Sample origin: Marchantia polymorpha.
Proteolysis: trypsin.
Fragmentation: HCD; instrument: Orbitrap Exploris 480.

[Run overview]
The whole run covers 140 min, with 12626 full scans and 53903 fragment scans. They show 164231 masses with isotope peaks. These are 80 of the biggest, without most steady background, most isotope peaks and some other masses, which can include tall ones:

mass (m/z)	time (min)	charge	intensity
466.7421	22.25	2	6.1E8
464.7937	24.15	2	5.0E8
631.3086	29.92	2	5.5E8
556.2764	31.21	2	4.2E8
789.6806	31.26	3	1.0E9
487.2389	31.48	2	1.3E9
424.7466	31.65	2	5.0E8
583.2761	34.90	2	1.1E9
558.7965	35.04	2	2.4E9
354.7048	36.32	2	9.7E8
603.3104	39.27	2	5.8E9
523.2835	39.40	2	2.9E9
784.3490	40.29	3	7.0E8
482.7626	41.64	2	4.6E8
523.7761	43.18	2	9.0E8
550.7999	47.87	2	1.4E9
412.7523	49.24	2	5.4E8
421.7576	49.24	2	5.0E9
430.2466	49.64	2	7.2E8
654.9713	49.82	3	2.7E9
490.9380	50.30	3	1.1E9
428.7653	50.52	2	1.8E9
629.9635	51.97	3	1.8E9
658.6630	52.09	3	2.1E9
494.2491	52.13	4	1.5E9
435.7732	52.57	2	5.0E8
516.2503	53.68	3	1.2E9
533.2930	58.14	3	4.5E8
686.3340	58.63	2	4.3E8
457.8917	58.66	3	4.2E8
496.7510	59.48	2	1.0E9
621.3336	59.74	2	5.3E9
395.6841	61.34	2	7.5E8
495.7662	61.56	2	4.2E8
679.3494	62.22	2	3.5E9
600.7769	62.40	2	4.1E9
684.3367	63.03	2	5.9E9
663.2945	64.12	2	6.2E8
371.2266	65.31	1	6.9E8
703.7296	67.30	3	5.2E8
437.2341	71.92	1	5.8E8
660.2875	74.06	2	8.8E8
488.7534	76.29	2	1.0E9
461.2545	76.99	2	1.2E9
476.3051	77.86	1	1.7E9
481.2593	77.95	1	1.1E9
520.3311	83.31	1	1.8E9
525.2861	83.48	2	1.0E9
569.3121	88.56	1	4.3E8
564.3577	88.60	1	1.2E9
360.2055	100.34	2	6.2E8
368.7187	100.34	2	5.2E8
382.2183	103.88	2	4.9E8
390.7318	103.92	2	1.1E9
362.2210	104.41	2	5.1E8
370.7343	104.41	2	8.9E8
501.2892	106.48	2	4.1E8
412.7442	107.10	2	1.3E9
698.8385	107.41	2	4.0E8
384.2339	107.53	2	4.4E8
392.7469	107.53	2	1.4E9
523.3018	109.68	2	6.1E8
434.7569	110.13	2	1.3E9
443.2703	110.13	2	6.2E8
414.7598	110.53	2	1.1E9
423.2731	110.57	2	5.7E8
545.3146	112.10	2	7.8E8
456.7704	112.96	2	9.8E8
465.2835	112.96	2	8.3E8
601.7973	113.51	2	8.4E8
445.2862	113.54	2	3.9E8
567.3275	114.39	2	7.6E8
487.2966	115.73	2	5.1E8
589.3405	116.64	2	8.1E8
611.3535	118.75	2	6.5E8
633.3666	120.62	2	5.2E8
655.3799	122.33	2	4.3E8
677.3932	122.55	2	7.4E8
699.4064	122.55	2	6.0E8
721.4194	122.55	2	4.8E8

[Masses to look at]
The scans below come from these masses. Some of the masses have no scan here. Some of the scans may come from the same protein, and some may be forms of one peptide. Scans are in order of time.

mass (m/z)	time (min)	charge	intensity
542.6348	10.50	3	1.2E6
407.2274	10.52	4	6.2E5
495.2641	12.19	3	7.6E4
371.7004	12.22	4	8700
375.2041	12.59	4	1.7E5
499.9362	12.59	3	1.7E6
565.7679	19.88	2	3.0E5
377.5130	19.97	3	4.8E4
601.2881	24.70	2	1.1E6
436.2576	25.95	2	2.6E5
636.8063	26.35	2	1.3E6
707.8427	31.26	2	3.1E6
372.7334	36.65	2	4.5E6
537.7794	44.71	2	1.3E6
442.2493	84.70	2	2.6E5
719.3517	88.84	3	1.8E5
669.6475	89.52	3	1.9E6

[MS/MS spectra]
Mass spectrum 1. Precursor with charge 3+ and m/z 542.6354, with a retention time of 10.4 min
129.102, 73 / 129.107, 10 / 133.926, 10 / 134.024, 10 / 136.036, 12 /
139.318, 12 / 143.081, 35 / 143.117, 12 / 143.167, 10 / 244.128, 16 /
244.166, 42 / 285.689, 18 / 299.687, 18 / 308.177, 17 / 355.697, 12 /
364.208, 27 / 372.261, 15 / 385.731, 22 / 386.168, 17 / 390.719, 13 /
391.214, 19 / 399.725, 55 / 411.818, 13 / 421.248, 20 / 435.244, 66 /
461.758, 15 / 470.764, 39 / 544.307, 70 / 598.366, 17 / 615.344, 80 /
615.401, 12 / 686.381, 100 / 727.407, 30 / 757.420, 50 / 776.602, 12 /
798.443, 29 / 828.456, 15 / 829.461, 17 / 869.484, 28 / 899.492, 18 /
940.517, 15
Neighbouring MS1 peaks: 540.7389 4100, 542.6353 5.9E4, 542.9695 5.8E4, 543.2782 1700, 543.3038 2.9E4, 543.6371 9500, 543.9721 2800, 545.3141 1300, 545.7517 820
Matched peaks:
244.166  y2
372.261  y3
544.307  y5
615.344  y6
308.177  y6++
686.381  y7
757.420  y8
828.456  y9
899.492  y10
598.366  b5
299.687  b5++
727.407  b6
364.208  b6++
798.443  b7
399.725  b7++
869.484  b8
435.244  b8++
940.517  b9
470.764  b9++
129.102  y1-H2O
355.697  b6-NH3++
390.719  b7-H2O++
391.214  b7-NH3++
461.758  b9-H2O++
143.081  int. AA
244.128  int. DK
Proposed peptide: K[Methyl]KQQAEAAAAAGDKPK (tentative, 60%); else KK[Methyl]QQAEAAAAAGDKPK (doubtful, 25%)
The peaks do not settle the modification site.
Source protein: Lysine--tRNA ligase (AXG93_1862s1350, A0A176W7Y4)

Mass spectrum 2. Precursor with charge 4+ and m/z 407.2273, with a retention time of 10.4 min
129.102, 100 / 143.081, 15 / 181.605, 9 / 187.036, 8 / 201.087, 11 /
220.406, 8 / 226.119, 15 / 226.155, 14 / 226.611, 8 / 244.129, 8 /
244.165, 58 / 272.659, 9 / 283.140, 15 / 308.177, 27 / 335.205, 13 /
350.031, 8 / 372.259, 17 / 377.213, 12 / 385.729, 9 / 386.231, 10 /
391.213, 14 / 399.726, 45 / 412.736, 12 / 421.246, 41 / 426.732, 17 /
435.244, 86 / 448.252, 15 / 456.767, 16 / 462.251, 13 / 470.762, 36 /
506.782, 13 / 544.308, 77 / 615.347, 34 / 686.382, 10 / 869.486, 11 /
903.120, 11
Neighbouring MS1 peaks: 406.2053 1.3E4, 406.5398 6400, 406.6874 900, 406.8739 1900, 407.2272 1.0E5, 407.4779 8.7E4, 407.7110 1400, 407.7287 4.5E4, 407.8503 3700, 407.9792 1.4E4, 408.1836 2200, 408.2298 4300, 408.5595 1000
Matched peaks:
244.165  y2
372.259  y3
544.308  y5
272.659  y5++
615.347  y6
308.177  y6++
686.382  y7
399.726  b7++
869.486  b8
435.244  b8++
470.762  b9++
129.102  y1-H2O
226.155  y2-H2O
391.213  b7-NH3++
426.732  b8-NH3++
462.251  b9-NH3++
143.081  int. AA
201.087  int. AE
244.129  int. DK
Proposed peptide: KK[Methyl]QQAEAAAAAGDKPK (leaning, 65%); else K[Methyl]KQQAEAAAAAGDKPK (doubtful, 15%); else KKQQAE[Methyl]AAAAAGDKPK (doubtful, 10%)
The peaks do not settle the modification site.
Source protein: Lysine--tRNA ligase (AXG93_1862s1350, A0A176W7Y4)

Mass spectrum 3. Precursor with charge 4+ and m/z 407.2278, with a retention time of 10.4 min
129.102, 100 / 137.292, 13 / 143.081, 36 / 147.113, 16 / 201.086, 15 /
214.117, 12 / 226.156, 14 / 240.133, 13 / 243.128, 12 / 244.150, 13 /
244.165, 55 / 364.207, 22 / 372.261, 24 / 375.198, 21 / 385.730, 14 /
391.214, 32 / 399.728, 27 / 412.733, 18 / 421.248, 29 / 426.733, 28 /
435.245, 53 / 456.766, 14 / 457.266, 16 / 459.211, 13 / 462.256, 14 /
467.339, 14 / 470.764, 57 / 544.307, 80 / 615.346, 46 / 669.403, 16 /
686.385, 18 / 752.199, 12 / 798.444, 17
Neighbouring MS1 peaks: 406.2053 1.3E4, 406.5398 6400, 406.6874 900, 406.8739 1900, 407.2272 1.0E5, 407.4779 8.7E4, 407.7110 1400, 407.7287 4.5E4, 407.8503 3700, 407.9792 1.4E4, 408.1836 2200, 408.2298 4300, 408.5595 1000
Matched peaks:
147.113  y1
244.165  y2
372.261  y3
244.150  y4++
544.307  y5
615.346  y6
686.385  y7
364.207  b6++
798.444  b7
399.728  b7++
435.245  b8++
470.764  b9++
129.102  y1-H2O
226.156  y2-H2O
391.214  b7-NH3++
426.733  b8-NH3++
462.256  b9-NH3++
143.081  int. AA
201.086  int. AE
214.117  int. AAA
Proposed peptide: KK[Methyl]QQAEAAAAAGDKPK (leaning, 65%); else K[Methyl]KQQAEAAAAAGDKPK (doubtful, 15%); else KKQQAE[Methyl]AAAAAGDKPK (doubtful, 10%)
The peaks do not settle the modification site.
Source protein: Lysine--tRNA ligase (AXG93_1862s1350, A0A176W7Y4)

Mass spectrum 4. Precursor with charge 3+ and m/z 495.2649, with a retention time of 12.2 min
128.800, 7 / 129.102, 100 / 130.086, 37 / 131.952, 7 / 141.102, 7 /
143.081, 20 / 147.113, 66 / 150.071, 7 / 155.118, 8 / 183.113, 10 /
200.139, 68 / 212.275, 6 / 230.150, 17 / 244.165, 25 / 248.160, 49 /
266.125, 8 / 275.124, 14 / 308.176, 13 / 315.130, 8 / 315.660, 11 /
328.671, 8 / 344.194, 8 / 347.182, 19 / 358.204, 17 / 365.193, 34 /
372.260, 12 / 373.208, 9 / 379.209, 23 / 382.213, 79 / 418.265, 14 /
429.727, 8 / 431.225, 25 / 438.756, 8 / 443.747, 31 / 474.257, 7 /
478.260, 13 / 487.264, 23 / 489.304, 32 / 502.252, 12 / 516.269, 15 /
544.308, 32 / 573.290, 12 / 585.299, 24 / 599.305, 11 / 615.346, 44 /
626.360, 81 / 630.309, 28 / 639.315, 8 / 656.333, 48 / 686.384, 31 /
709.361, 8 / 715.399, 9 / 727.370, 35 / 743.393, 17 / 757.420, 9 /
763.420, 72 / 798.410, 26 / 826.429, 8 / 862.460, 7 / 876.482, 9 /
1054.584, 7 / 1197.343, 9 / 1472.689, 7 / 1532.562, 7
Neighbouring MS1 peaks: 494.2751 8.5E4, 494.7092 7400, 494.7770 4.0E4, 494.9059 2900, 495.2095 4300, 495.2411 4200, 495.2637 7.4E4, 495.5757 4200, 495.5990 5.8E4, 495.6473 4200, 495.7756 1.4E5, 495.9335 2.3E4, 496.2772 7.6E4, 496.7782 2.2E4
Matched peaks:
147.113  y1
244.165  y2
372.260  y3
544.308  y5
615.346  y6
308.176  y6++
686.384  y7
757.420  y8
379.209  y8++
585.299  b5
656.333  b6
328.671  b6++
727.370  b7
798.410  b8
129.102  y1-H2O
130.086  y1-NH3
639.315  b6-NH3
709.361  b7-H2O
315.130  int. AAGD
Proposed peptide: KQQAEAAAAAGDKPK (confident, 99%)
Source protein: Lysine--tRNA ligase (AXG93_1862s1350, A0A176W7Y4)
Further peaks fit a co-eluting peptide: NLHHAGITK (2+), giving y2 248.160, b3 365.193, y4 418.265, y5 489.304, b4 502.252, b5 573.290, y6 626.360, b6 630.309, b7 743.393, y7 763.420

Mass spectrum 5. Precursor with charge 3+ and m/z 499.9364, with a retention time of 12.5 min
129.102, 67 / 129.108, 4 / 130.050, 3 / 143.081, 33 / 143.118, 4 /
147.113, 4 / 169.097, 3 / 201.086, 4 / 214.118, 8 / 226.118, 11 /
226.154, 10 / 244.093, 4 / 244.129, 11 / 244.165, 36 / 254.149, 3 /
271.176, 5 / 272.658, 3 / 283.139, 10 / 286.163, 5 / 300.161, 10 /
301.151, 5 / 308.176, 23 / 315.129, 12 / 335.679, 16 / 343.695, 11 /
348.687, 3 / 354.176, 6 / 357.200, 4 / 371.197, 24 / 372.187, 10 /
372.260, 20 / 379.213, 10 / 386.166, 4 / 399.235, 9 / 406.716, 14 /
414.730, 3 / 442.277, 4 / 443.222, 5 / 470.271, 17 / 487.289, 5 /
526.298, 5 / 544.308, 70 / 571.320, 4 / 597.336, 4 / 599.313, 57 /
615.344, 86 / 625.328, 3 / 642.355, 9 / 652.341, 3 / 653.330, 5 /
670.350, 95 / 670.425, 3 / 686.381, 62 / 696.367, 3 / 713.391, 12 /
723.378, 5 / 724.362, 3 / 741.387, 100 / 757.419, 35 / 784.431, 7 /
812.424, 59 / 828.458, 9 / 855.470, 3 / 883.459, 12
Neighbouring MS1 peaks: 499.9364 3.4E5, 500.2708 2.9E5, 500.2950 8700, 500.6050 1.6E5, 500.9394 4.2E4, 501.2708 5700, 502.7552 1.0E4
Against scan 4, this peptide measures about 14.01 Da heavier. The peaks in common include that scan's y2, y3, y5, y6, y6++, y7, y8 and y8++. Moved by the same mass, divided by the ion's charge: that scan's b5 to 599.313, b6 to 670.350, b6++ to 335.679, b7 to 741.387, b8 to 812.424.
Matched peaks:
147.113  y1
244.165  y2
372.260  y3
487.289  y4
544.308  y5
272.658  y5++
615.344  y6
308.176  y6++
686.381  y7
343.695  y7++
757.419  y8
379.213  y8++
828.458  y9
414.730  y9++
271.176  b2
399.235  b3
470.271  b4
599.313  b5
300.161  b5++
670.350  b6
335.679  b6++
741.387  b7
371.197  b7++
812.424  b8
406.716  b8++
883.459  b9
129.102  y1-H2O
226.154  y2-H2O
526.298  y5-H2O
597.336  y6-H2O
254.149  b2-NH3
652.341  b6-H2O
653.330  b6-NH3
723.378  b7-H2O
724.362  b7-NH3
442.277  a4
571.320  a5
642.355  a6
713.391  a7
784.431  a8
855.470  a9
143.081  int. AA
201.086  int. AE
214.118  int. AAA
244.093  int. AGD
244.129  int. DK
301.151  int. GDK
315.129  int. AAGD
372.187  int. AGDK
Proposed peptide: K[Methyl]QQAEAAAAAGDKPK (fairly confident, 90%)
Source protein: Lysine--tRNA ligase (AXG93_1862s1350, A0A176W7Y4)

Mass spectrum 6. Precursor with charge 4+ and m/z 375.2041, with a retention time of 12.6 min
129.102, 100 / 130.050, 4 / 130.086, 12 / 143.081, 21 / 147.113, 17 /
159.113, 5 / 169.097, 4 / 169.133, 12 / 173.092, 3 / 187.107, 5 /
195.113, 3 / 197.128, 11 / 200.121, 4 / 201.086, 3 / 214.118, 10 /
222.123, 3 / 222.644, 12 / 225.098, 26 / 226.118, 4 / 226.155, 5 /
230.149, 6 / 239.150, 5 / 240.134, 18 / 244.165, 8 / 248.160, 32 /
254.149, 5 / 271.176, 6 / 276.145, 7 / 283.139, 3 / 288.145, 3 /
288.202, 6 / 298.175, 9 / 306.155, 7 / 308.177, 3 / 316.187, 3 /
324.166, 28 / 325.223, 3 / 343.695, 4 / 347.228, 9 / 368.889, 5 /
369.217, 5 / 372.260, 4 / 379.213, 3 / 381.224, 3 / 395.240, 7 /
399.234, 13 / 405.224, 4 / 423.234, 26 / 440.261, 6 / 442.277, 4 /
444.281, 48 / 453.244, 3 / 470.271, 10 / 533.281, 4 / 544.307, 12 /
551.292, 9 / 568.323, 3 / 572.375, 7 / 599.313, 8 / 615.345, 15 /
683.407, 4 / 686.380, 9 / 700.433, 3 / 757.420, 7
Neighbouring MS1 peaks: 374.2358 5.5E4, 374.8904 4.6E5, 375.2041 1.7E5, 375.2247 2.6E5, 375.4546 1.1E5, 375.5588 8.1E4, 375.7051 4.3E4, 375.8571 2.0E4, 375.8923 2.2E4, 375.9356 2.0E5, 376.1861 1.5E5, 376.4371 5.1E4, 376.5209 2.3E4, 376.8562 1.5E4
The same neutral mass as scan 5, in a different charge state and at about the same time. Shared peaks include scan 5's y3, y5, y6, y6++, y7, y7++, y8 and y8++.
Matched peaks:
147.113  y1
244.165  y2
372.260  y3
544.307  y5
615.345  y6
308.177  y6++
686.380  y7
343.695  y7++
757.420  y8
379.213  y8++
271.176  b2
399.234  b3
200.121  b3++
470.271  b4
599.313  b5
129.102  y1-H2O
130.086  y1-NH3
226.155  y2-H2O
254.149  b2-NH3
381.224  b3-H2O
453.244  b4-NH3
442.277  a4
214.118  int. AAA
Proposed peptide: K[Methyl]QQAEAAAAAGDKPK (leaning, 80%); else something unlisted (doubtful, 20%)
Source protein: Lysine--tRNA ligase (AXG93_1862s1350, A0A176W7Y4), if the peptide is right

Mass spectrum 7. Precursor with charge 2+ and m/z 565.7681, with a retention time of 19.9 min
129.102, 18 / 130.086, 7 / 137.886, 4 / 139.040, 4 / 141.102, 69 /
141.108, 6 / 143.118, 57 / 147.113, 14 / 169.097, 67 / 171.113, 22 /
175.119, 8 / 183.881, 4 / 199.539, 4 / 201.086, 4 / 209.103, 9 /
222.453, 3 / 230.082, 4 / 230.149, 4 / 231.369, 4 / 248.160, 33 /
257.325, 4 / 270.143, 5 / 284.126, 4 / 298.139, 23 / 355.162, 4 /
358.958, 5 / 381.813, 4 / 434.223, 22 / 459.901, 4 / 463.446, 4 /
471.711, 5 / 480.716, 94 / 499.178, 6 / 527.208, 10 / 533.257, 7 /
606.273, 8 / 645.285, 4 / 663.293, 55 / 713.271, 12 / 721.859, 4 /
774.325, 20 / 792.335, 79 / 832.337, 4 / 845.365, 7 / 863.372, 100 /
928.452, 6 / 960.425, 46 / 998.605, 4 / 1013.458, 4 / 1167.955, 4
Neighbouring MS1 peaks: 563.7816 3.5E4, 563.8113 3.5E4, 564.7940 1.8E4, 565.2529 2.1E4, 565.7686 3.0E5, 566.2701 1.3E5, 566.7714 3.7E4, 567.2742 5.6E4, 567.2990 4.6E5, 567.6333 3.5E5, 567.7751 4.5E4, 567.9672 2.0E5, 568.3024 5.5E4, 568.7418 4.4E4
Matched peaks:
147.113  y1
248.160  y2
434.223  y4
606.273  y6
663.293  y7
792.335  y8
863.372  y9
960.425  y10
480.716  y10++
171.113  b2
129.102  y1-H2O
130.086  y1-NH3
230.149  y2-H2O
645.285  y7-H2O
774.325  y8-H2O
845.365  y9-H2O
471.711  y10-H2O++
143.118  a2
141.102  int. PA-CO
169.097  int. PA
201.086  int. AE
298.139  int. PAE
355.162  int. PAEG
527.208  int. PAEGGD
Proposed peptide: AVPAEGGDGETK (confident, 99%)
Source protein: Lysine--tRNA ligase (AXG93_1862s1350, A0A176W7Y4)

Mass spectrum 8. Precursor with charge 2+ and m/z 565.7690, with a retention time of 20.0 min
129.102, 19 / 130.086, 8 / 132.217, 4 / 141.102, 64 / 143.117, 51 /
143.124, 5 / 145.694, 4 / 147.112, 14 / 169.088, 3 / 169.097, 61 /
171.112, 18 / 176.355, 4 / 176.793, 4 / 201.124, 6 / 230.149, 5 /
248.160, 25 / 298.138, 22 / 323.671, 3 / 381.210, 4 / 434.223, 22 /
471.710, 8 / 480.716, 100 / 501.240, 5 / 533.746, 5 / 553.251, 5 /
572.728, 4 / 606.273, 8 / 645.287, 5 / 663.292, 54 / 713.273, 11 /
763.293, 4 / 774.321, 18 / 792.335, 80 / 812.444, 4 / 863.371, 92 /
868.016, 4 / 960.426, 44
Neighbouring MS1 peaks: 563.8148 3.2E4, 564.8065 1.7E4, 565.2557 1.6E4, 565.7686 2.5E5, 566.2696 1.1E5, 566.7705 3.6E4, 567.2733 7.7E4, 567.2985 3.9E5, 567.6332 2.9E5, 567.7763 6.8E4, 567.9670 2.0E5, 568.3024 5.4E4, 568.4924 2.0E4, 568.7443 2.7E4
The same precursor as scan 7 and at about the same time. The peaks in common include that scan's y2, y4, y6, y7, y8, y9, y10 and y10++.
Matched peaks:
147.112  y1
248.160  y2
434.223  y4
606.273  y6
663.292  y7
792.335  y8
863.371  y9
960.426  y10
480.716  y10++
171.112  b2
129.102  y1-H2O
130.086  y1-NH3
230.149  y2-H2O
645.287  y7-H2O
774.321  y8-H2O
471.710  y10-H2O++
143.117  a2
141.102  int. PA-CO
169.097  int. PA
298.138  int. PAE
Proposed peptide: AVPAEGGDGETK (confident, 99%)
Source protein: Lysine--tRNA ligase (AXG93_1862s1350, A0A176W7Y4)

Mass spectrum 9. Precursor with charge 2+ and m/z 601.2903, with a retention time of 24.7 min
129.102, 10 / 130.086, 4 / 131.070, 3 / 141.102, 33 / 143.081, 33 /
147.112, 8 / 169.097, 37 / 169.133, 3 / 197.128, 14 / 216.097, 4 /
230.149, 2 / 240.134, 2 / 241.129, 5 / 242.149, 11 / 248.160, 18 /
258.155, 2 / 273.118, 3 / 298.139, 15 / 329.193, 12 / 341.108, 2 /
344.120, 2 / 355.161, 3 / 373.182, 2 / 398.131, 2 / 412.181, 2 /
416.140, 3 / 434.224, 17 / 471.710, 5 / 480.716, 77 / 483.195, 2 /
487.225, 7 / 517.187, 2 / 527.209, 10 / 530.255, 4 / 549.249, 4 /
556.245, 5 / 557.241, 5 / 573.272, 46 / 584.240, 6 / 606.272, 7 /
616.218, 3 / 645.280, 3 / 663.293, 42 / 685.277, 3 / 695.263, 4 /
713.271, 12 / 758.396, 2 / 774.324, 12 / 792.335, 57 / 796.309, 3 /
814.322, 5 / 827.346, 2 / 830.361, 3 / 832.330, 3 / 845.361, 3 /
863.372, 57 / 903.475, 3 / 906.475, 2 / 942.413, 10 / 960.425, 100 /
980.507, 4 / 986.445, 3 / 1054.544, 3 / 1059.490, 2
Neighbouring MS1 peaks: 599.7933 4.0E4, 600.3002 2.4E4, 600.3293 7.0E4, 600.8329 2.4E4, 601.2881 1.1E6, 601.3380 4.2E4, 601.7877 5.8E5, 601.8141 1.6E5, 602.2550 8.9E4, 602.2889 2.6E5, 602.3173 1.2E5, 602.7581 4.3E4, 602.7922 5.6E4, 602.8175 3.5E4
Against scan 8, this peptide measures about 71.04 Da heavier. Shared peaks include scan 8's y2, y4, y6, y7, y8, y9, y10 and y10++. Moved by the same mass: scan 8's b2 to 242.149 (b3 here).
Matched peaks:
147.112  y1
248.160  y2
434.224  y4
549.249  y5
606.272  y6
663.293  y7
792.335  y8
863.372  y9
960.425  y10
480.716  y10++
1059.490  y11
530.255  y11++
143.081  b2
242.149  b3
129.102  y1-H2O
130.086  y1-NH3
230.149  y2-H2O
645.280  y7-H2O
774.324  y8-H2O
845.361  y9-H2O
942.413  y10-H2O
471.710  y10-H2O++
141.102  int. PA-CO
169.097  int. PA
169.133  int. VP-CO
197.128  int. VP
298.139  int. PAE
355.161  int. PAEG
412.181  int. PAEGG
527.209  int. PAEGGD
Proposed peptide: AAVPAEGGDGETK (fairly confident, 90%)
Source protein: Lysine--tRNA ligase (AXG93_1862s1350, A0A176W7Y4)

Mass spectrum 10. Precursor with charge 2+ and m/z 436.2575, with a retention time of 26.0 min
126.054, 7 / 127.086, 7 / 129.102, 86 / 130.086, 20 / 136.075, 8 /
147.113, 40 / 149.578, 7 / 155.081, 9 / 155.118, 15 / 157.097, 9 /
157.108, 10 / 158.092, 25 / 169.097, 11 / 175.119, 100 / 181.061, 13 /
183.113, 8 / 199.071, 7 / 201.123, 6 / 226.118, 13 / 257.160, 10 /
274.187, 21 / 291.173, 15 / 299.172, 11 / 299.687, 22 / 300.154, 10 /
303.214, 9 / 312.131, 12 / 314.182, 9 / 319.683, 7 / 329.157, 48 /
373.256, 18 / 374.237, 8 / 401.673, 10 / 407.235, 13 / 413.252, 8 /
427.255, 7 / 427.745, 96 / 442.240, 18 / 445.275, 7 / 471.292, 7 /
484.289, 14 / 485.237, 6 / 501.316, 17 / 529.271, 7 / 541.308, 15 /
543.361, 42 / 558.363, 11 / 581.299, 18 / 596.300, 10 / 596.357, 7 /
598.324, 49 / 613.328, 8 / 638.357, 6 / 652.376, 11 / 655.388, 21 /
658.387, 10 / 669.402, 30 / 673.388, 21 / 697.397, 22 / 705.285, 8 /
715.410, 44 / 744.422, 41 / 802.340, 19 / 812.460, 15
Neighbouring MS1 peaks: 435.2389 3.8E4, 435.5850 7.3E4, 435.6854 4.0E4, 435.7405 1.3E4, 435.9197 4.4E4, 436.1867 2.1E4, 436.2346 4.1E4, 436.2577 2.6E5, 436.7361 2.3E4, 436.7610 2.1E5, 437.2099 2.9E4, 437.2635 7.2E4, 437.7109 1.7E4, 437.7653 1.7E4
Matched peaks:
175.119  y1
274.187  y2
543.361  y5
658.387  y6
715.410  y7
329.157  b3
442.240  b4
541.308  b5
598.324  b6
697.397  b7
157.108  y1-H2O
158.092  y1-NH3
257.160  y2-NH3
314.182  y3-NH3
413.252  y4-NH3
312.131  b3-NH3
581.299  b6-NH3
669.402  a7
427.255  precursor-H2O++
427.745  precursor-NH3++
129.102  int. VG-CO
157.097  int. VG
Proposed peptide: RGDIVGVR (confident, 99%)
Source protein: Lysine--tRNA ligase (AXG93_1862s1350, A0A176W7Y4)

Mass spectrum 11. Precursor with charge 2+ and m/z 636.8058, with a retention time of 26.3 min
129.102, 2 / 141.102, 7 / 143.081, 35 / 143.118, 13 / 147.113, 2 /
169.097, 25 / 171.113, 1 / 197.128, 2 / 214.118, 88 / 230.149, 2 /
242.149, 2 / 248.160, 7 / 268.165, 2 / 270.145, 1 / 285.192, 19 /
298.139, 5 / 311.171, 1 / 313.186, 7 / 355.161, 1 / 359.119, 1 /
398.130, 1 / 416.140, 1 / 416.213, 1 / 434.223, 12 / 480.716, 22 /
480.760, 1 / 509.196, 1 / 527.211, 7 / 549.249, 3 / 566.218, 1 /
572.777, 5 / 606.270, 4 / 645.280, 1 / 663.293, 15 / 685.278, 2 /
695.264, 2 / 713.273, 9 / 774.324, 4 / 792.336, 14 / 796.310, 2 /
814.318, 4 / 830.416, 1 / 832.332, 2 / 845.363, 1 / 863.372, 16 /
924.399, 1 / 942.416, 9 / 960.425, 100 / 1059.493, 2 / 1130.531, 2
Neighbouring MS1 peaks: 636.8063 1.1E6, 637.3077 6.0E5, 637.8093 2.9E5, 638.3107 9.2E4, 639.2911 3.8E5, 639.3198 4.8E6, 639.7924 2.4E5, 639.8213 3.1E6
Relative to scan 9, the neutral mass is about 71.03 Da heavier. Recurring here: that scan's y5, y6, y7, y8, y9, y10, y10++ and y11. Shifted by that mass: scan 9's b3 to 313.186 (b4 here).
Matched peaks:
147.113  y1
248.160  y2
434.223  y4
549.249  y5
606.270  y6
663.293  y7
792.336  y8
863.372  y9
960.425  y10
480.716  y10++
1059.493  y11
1130.531  y12
143.081  b2
214.118  b3
313.186  b4
129.102  y1-H2O
230.149  y2-H2O
416.213  y4-H2O
645.280  y7-H2O
774.324  y8-H2O
845.363  y9-H2O
942.416  y10-H2O
285.192  a4
141.102  int. PA-CO
143.118  int. AV-CO
169.097  int. PA
171.113  int. AV
197.128  int. VP
242.149  int. AAV
268.165  int. AVP
298.139  int. PAE
355.161  int. PAEG
359.119  int. EGGD
527.211  int. PAEGGD
Proposed peptide: AAAVPAEGGDGETK (confident, 99%)
Source protein: Lysine--tRNA ligase (AXG93_1862s1350, A0A176W7Y4)

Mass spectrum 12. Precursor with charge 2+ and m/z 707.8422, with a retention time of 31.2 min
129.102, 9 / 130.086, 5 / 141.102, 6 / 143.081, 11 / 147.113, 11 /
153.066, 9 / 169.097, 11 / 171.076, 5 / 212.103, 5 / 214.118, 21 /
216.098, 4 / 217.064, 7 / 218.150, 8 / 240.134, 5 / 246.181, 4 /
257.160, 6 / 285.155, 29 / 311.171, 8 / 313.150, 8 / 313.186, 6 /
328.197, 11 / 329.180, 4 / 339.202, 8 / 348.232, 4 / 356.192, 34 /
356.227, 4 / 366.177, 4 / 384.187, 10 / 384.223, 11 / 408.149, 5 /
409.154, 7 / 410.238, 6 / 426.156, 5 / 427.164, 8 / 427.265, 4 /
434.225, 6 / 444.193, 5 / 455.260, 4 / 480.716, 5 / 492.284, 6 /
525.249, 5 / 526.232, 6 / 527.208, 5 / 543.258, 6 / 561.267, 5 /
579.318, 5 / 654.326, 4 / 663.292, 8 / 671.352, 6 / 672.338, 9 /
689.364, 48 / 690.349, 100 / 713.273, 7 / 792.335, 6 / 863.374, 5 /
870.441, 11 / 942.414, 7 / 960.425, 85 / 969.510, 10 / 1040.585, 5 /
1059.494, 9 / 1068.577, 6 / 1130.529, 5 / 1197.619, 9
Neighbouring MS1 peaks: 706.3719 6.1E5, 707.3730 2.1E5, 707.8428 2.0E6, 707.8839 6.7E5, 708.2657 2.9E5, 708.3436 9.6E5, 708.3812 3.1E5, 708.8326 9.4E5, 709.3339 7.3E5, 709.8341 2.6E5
Against scan 11, this peptide measures about 142.07 Da heavier. Recurring here: that scan's y4, y7, y8, y9, y10, y10++, y11 and y12. Moved by the same mass: that scan's b4 to 455.260 (b6 here).
Matched peaks:
147.113  y1
434.225  y4
663.292  y7
792.335  y8
863.374  y9
960.425  y10
480.716  y10++
1059.494  y11
1130.529  y12
143.081  b2
214.118  b3
285.155  b4
356.192  b5
455.260  b6
129.102  y1-H2O
130.086  y1-NH3
942.414  y10-H2O
257.160  a4
328.197  a5
427.265  a6
313.186  int. AAAV
339.202  int. AAVP
527.208  int. PAEGGD
Proposed peptide: AAAAAVPAEGGDGETK (confident, 99%)
Source protein: Lysine--tRNA ligase (AXG93_1862s1350, A0A176W7Y4)

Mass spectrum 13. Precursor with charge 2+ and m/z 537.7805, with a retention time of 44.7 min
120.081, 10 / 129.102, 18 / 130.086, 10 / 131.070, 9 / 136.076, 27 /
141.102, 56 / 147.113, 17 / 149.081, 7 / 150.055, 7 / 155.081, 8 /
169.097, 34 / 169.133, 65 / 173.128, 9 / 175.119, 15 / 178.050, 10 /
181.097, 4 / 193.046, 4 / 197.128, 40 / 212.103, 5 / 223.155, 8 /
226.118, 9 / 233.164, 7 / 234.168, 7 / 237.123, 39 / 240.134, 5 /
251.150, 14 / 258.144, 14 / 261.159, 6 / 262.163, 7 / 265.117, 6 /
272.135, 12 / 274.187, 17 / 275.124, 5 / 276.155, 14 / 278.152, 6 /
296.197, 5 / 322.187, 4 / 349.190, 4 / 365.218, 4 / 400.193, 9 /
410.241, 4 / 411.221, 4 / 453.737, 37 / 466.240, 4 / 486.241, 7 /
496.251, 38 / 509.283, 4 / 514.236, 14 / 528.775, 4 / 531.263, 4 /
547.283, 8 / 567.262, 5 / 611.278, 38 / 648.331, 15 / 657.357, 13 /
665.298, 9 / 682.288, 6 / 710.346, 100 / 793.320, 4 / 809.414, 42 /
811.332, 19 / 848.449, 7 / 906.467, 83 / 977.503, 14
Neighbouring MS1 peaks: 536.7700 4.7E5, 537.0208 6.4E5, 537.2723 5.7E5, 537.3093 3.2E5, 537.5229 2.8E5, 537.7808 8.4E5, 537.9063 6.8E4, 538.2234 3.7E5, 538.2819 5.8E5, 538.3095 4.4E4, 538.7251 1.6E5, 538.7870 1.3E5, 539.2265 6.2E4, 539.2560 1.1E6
Matched peaks:
175.119  y1
496.251  y4
611.278  y5
710.346  y6
809.414  y7
906.467  y8
453.737  y8++
977.503  y9
169.097  b2
365.218  b4
648.331  b7-H2O
141.102  a2
528.775  precursor-H2O++
169.133  int. PV-CO
197.128  int. PV
296.197  int. PVV
411.221  int. PVVD
136.076  imm Y
Proposed peptide: PAPVVDSAYR (confident, 99%)
Source protein: L-ascorbate peroxidase (AXG93_4773s1240, A0A176WKK7)

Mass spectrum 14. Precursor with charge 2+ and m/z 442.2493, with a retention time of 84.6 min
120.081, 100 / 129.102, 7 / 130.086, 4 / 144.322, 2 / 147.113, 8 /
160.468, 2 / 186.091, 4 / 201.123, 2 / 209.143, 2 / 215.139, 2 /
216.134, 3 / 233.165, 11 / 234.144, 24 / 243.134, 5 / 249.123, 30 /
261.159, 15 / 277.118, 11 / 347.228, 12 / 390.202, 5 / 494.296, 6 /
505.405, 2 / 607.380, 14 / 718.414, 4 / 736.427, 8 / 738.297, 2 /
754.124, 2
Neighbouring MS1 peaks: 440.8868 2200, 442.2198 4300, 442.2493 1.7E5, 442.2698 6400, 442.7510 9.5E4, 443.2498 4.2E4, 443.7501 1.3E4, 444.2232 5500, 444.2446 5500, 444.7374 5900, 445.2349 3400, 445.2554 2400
Matched peaks:
147.113  y1
234.144  y2
347.228  y3
494.296  y4
607.380  y5
736.427  y6
277.118  b2
390.202  b3
129.102  y1-H2O
130.086  y1-NH3
216.134  y2-H2O
718.414  y6-H2O
249.123  a2
201.123  int. IS
215.139  int. EL-CO
233.165  int. LF-CO
243.134  int. EL
261.159  int. LF
120.081  imm F
Proposed peptide: FELFISK (confident, 99%)
Source protein: Lysine--tRNA ligase (AXG93_1862s1350, A0A176W7Y4)

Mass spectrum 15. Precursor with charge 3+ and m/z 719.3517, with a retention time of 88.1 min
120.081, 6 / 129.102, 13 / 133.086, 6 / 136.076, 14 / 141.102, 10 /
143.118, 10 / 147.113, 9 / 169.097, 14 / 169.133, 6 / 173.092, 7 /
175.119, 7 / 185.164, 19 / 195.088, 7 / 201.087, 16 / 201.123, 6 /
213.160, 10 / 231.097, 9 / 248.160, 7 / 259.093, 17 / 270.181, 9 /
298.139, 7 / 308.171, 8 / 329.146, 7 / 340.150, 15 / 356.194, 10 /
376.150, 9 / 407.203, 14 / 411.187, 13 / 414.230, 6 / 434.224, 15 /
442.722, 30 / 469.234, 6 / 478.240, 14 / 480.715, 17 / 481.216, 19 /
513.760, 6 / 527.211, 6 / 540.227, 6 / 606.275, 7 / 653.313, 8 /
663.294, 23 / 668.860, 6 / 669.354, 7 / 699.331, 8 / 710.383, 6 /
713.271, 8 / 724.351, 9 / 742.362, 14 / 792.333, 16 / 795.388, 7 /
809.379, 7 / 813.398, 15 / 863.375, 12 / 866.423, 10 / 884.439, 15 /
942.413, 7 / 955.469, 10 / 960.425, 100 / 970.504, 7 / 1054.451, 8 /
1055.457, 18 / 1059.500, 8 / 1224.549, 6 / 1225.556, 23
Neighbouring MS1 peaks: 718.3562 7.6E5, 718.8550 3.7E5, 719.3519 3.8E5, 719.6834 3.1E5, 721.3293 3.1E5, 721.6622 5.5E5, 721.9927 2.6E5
Compared with scan 12, the neutral mass is about 741.36 Da heavier. The peaks in common include that scan's y1, y4, y7, y8, y9, y10, y10++ and y11. Moved by the same mass: that scan's b2 to 884.439 (b9 here), b3 to 955.469 (b10 here).
Matched peaks:
147.113  y1
248.160  y2
434.224  y4
606.275  y6
663.294  y7
792.333  y8
863.375  y9
960.425  y10
480.715  y10++
1059.500  y11
259.093  b2
742.362  b7
813.398  b8
884.439  b9
955.469  b10
129.102  y1-H2O
942.413  y10-H2O
699.331  y16-NH3++
340.150  b3-H2O
411.187  b4-H2O
540.227  b5-H2O
653.313  b6-H2O
724.351  b7-H2O
795.388  b8-H2O
866.423  b9-H2O
231.097  a2
141.102  int. PA-CO
169.097  int. PA
173.092  int. AE-CO
201.087  int. AE
298.139  int. PAE
527.211  int. PAEGGD
481.216  y10++ M+1
Proposed peptide: EEVAEIAAAAAAVPAEGGDGETK (confident, 99%)
Source protein: Lysine--tRNA ligase (AXG93_1862s1350, A0A176W7Y4)

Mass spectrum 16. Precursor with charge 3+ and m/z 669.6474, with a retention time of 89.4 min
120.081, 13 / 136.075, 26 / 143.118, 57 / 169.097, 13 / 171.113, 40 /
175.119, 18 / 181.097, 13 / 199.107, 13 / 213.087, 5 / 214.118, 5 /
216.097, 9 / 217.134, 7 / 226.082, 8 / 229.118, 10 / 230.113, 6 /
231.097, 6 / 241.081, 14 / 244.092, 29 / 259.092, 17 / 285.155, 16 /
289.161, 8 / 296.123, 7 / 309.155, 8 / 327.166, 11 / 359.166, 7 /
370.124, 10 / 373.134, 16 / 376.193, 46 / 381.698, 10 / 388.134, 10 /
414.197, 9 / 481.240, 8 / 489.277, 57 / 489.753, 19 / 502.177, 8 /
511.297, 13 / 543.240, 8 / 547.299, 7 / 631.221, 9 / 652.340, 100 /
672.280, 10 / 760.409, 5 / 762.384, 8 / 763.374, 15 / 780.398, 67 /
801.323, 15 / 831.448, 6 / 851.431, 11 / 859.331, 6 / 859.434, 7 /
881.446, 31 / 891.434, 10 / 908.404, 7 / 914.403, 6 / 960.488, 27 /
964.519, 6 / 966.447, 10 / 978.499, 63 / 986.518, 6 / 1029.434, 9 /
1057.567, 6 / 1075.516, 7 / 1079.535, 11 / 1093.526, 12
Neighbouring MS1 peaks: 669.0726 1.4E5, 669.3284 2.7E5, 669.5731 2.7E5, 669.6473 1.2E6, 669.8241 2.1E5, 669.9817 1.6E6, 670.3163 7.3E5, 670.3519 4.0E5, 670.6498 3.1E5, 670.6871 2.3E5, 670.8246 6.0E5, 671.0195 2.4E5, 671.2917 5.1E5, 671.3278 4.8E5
Matched peaks:
175.119  y1
289.161  y2
376.193  y3
489.277  y4
652.340  y5
780.398  y6
881.446  y7
978.499  y8
489.753  y8++
1093.526  y9
171.113  b2
285.155  b3
414.197  b4
543.240  b5
672.280  b6
801.323  b7
914.403  b8
1029.434  b9
359.166  y3-NH3
762.384  y6-H2O
763.374  y6-NH3
381.698  y6-H2O++
960.488  y8-H2O
481.240  y8-NH3++
1075.516  y9-H2O
143.118  a2
181.097  int. PT-H2O
199.107  int. PT
213.087  int. DP
214.118  int. VN
216.097  int. NE-CO
226.082  int. NE-H2O
229.118  int. LD
230.113  int. TQ
231.097  int. EE-CO
241.081  int. EE-H2O
244.092  int. NE
259.092  int. EE
309.155  int. PTQ-H2O
327.166  int. PTQ
370.124  int. EEE-H2O
373.134  int. NEE
388.134  int. EEE
502.177  int. NEEE
136.075  imm Y
Proposed peptide: AVNEEEELDPTQYLSNR (confident, 99%)
Source protein: Lysine--tRNA ligase (AXG93_1862s1350, A0A176W7Y4)

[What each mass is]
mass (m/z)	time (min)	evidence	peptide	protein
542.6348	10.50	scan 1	K[Methyl]KQQAEAAAAAGDKPK (site uncertain)	Lysine--tRNA ligase (A0A176W7Y4)
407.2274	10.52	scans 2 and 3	KK[Methyl]QQAEAAAAAGDKPK (site uncertain)	Lysine--tRNA ligase (A0A176W7Y4)
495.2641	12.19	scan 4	KQQAEAAAAAGDKPK	Lysine--tRNA ligase (A0A176W7Y4)
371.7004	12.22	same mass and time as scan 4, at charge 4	KQQAEAAAAAGDKPK	Lysine--tRNA ligase (A0A176W7Y4)
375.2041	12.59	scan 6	K[Methyl]QQAEAAAAAGDKPK (uncertain)	Lysine--tRNA ligase (A0A176W7Y4), if the peptide is right
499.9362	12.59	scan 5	K[Methyl]QQAEAAAAAGDKPK	Lysine--tRNA ligase (A0A176W7Y4)
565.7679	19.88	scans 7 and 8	AVPAEGGDGETK	Lysine--tRNA ligase (A0A176W7Y4)
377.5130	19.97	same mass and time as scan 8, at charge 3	AVPAEGGDGETK	Lysine--tRNA ligase (A0A176W7Y4)
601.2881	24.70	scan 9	AAVPAEGGDGETK	Lysine--tRNA ligase (A0A176W7Y4)
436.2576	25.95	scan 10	RGDIVGVR	Lysine--tRNA ligase (A0A176W7Y4)
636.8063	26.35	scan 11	AAAVPAEGGDGETK	Lysine--tRNA ligase (A0A176W7Y4)
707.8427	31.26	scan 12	AAAAAVPAEGGDGETK	Lysine--tRNA ligase (A0A176W7Y4)
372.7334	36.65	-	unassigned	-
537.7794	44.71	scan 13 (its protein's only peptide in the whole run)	PAPVVDSAYR	L-ascorbate peroxidase (A0A176WKK7) (rests on one peptide)
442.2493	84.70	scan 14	FELFISK	Lysine--tRNA ligase (A0A176W7Y4)
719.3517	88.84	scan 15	EEVAEIAAAAAAVPAEGGDGETK	Lysine--tRNA ligase (A0A176W7Y4)
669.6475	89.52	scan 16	AVNEEEELDPTQYLSNR	Lysine--tRNA ligase (A0A176W7Y4)

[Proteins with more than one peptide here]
- Scans 1, 2, 3, 4, 5, 7, 8, 9, 10, 11, 12, 14, 15 and 16: 10 peptides of Lysine--tRNA ligase (AXG93_1862s1350, A0A176W7Y4). These scans cover residues 9-31, 53-68, 72-88, 188-195 and 524-530 of its 626 residues. Scan 6 may belong here too.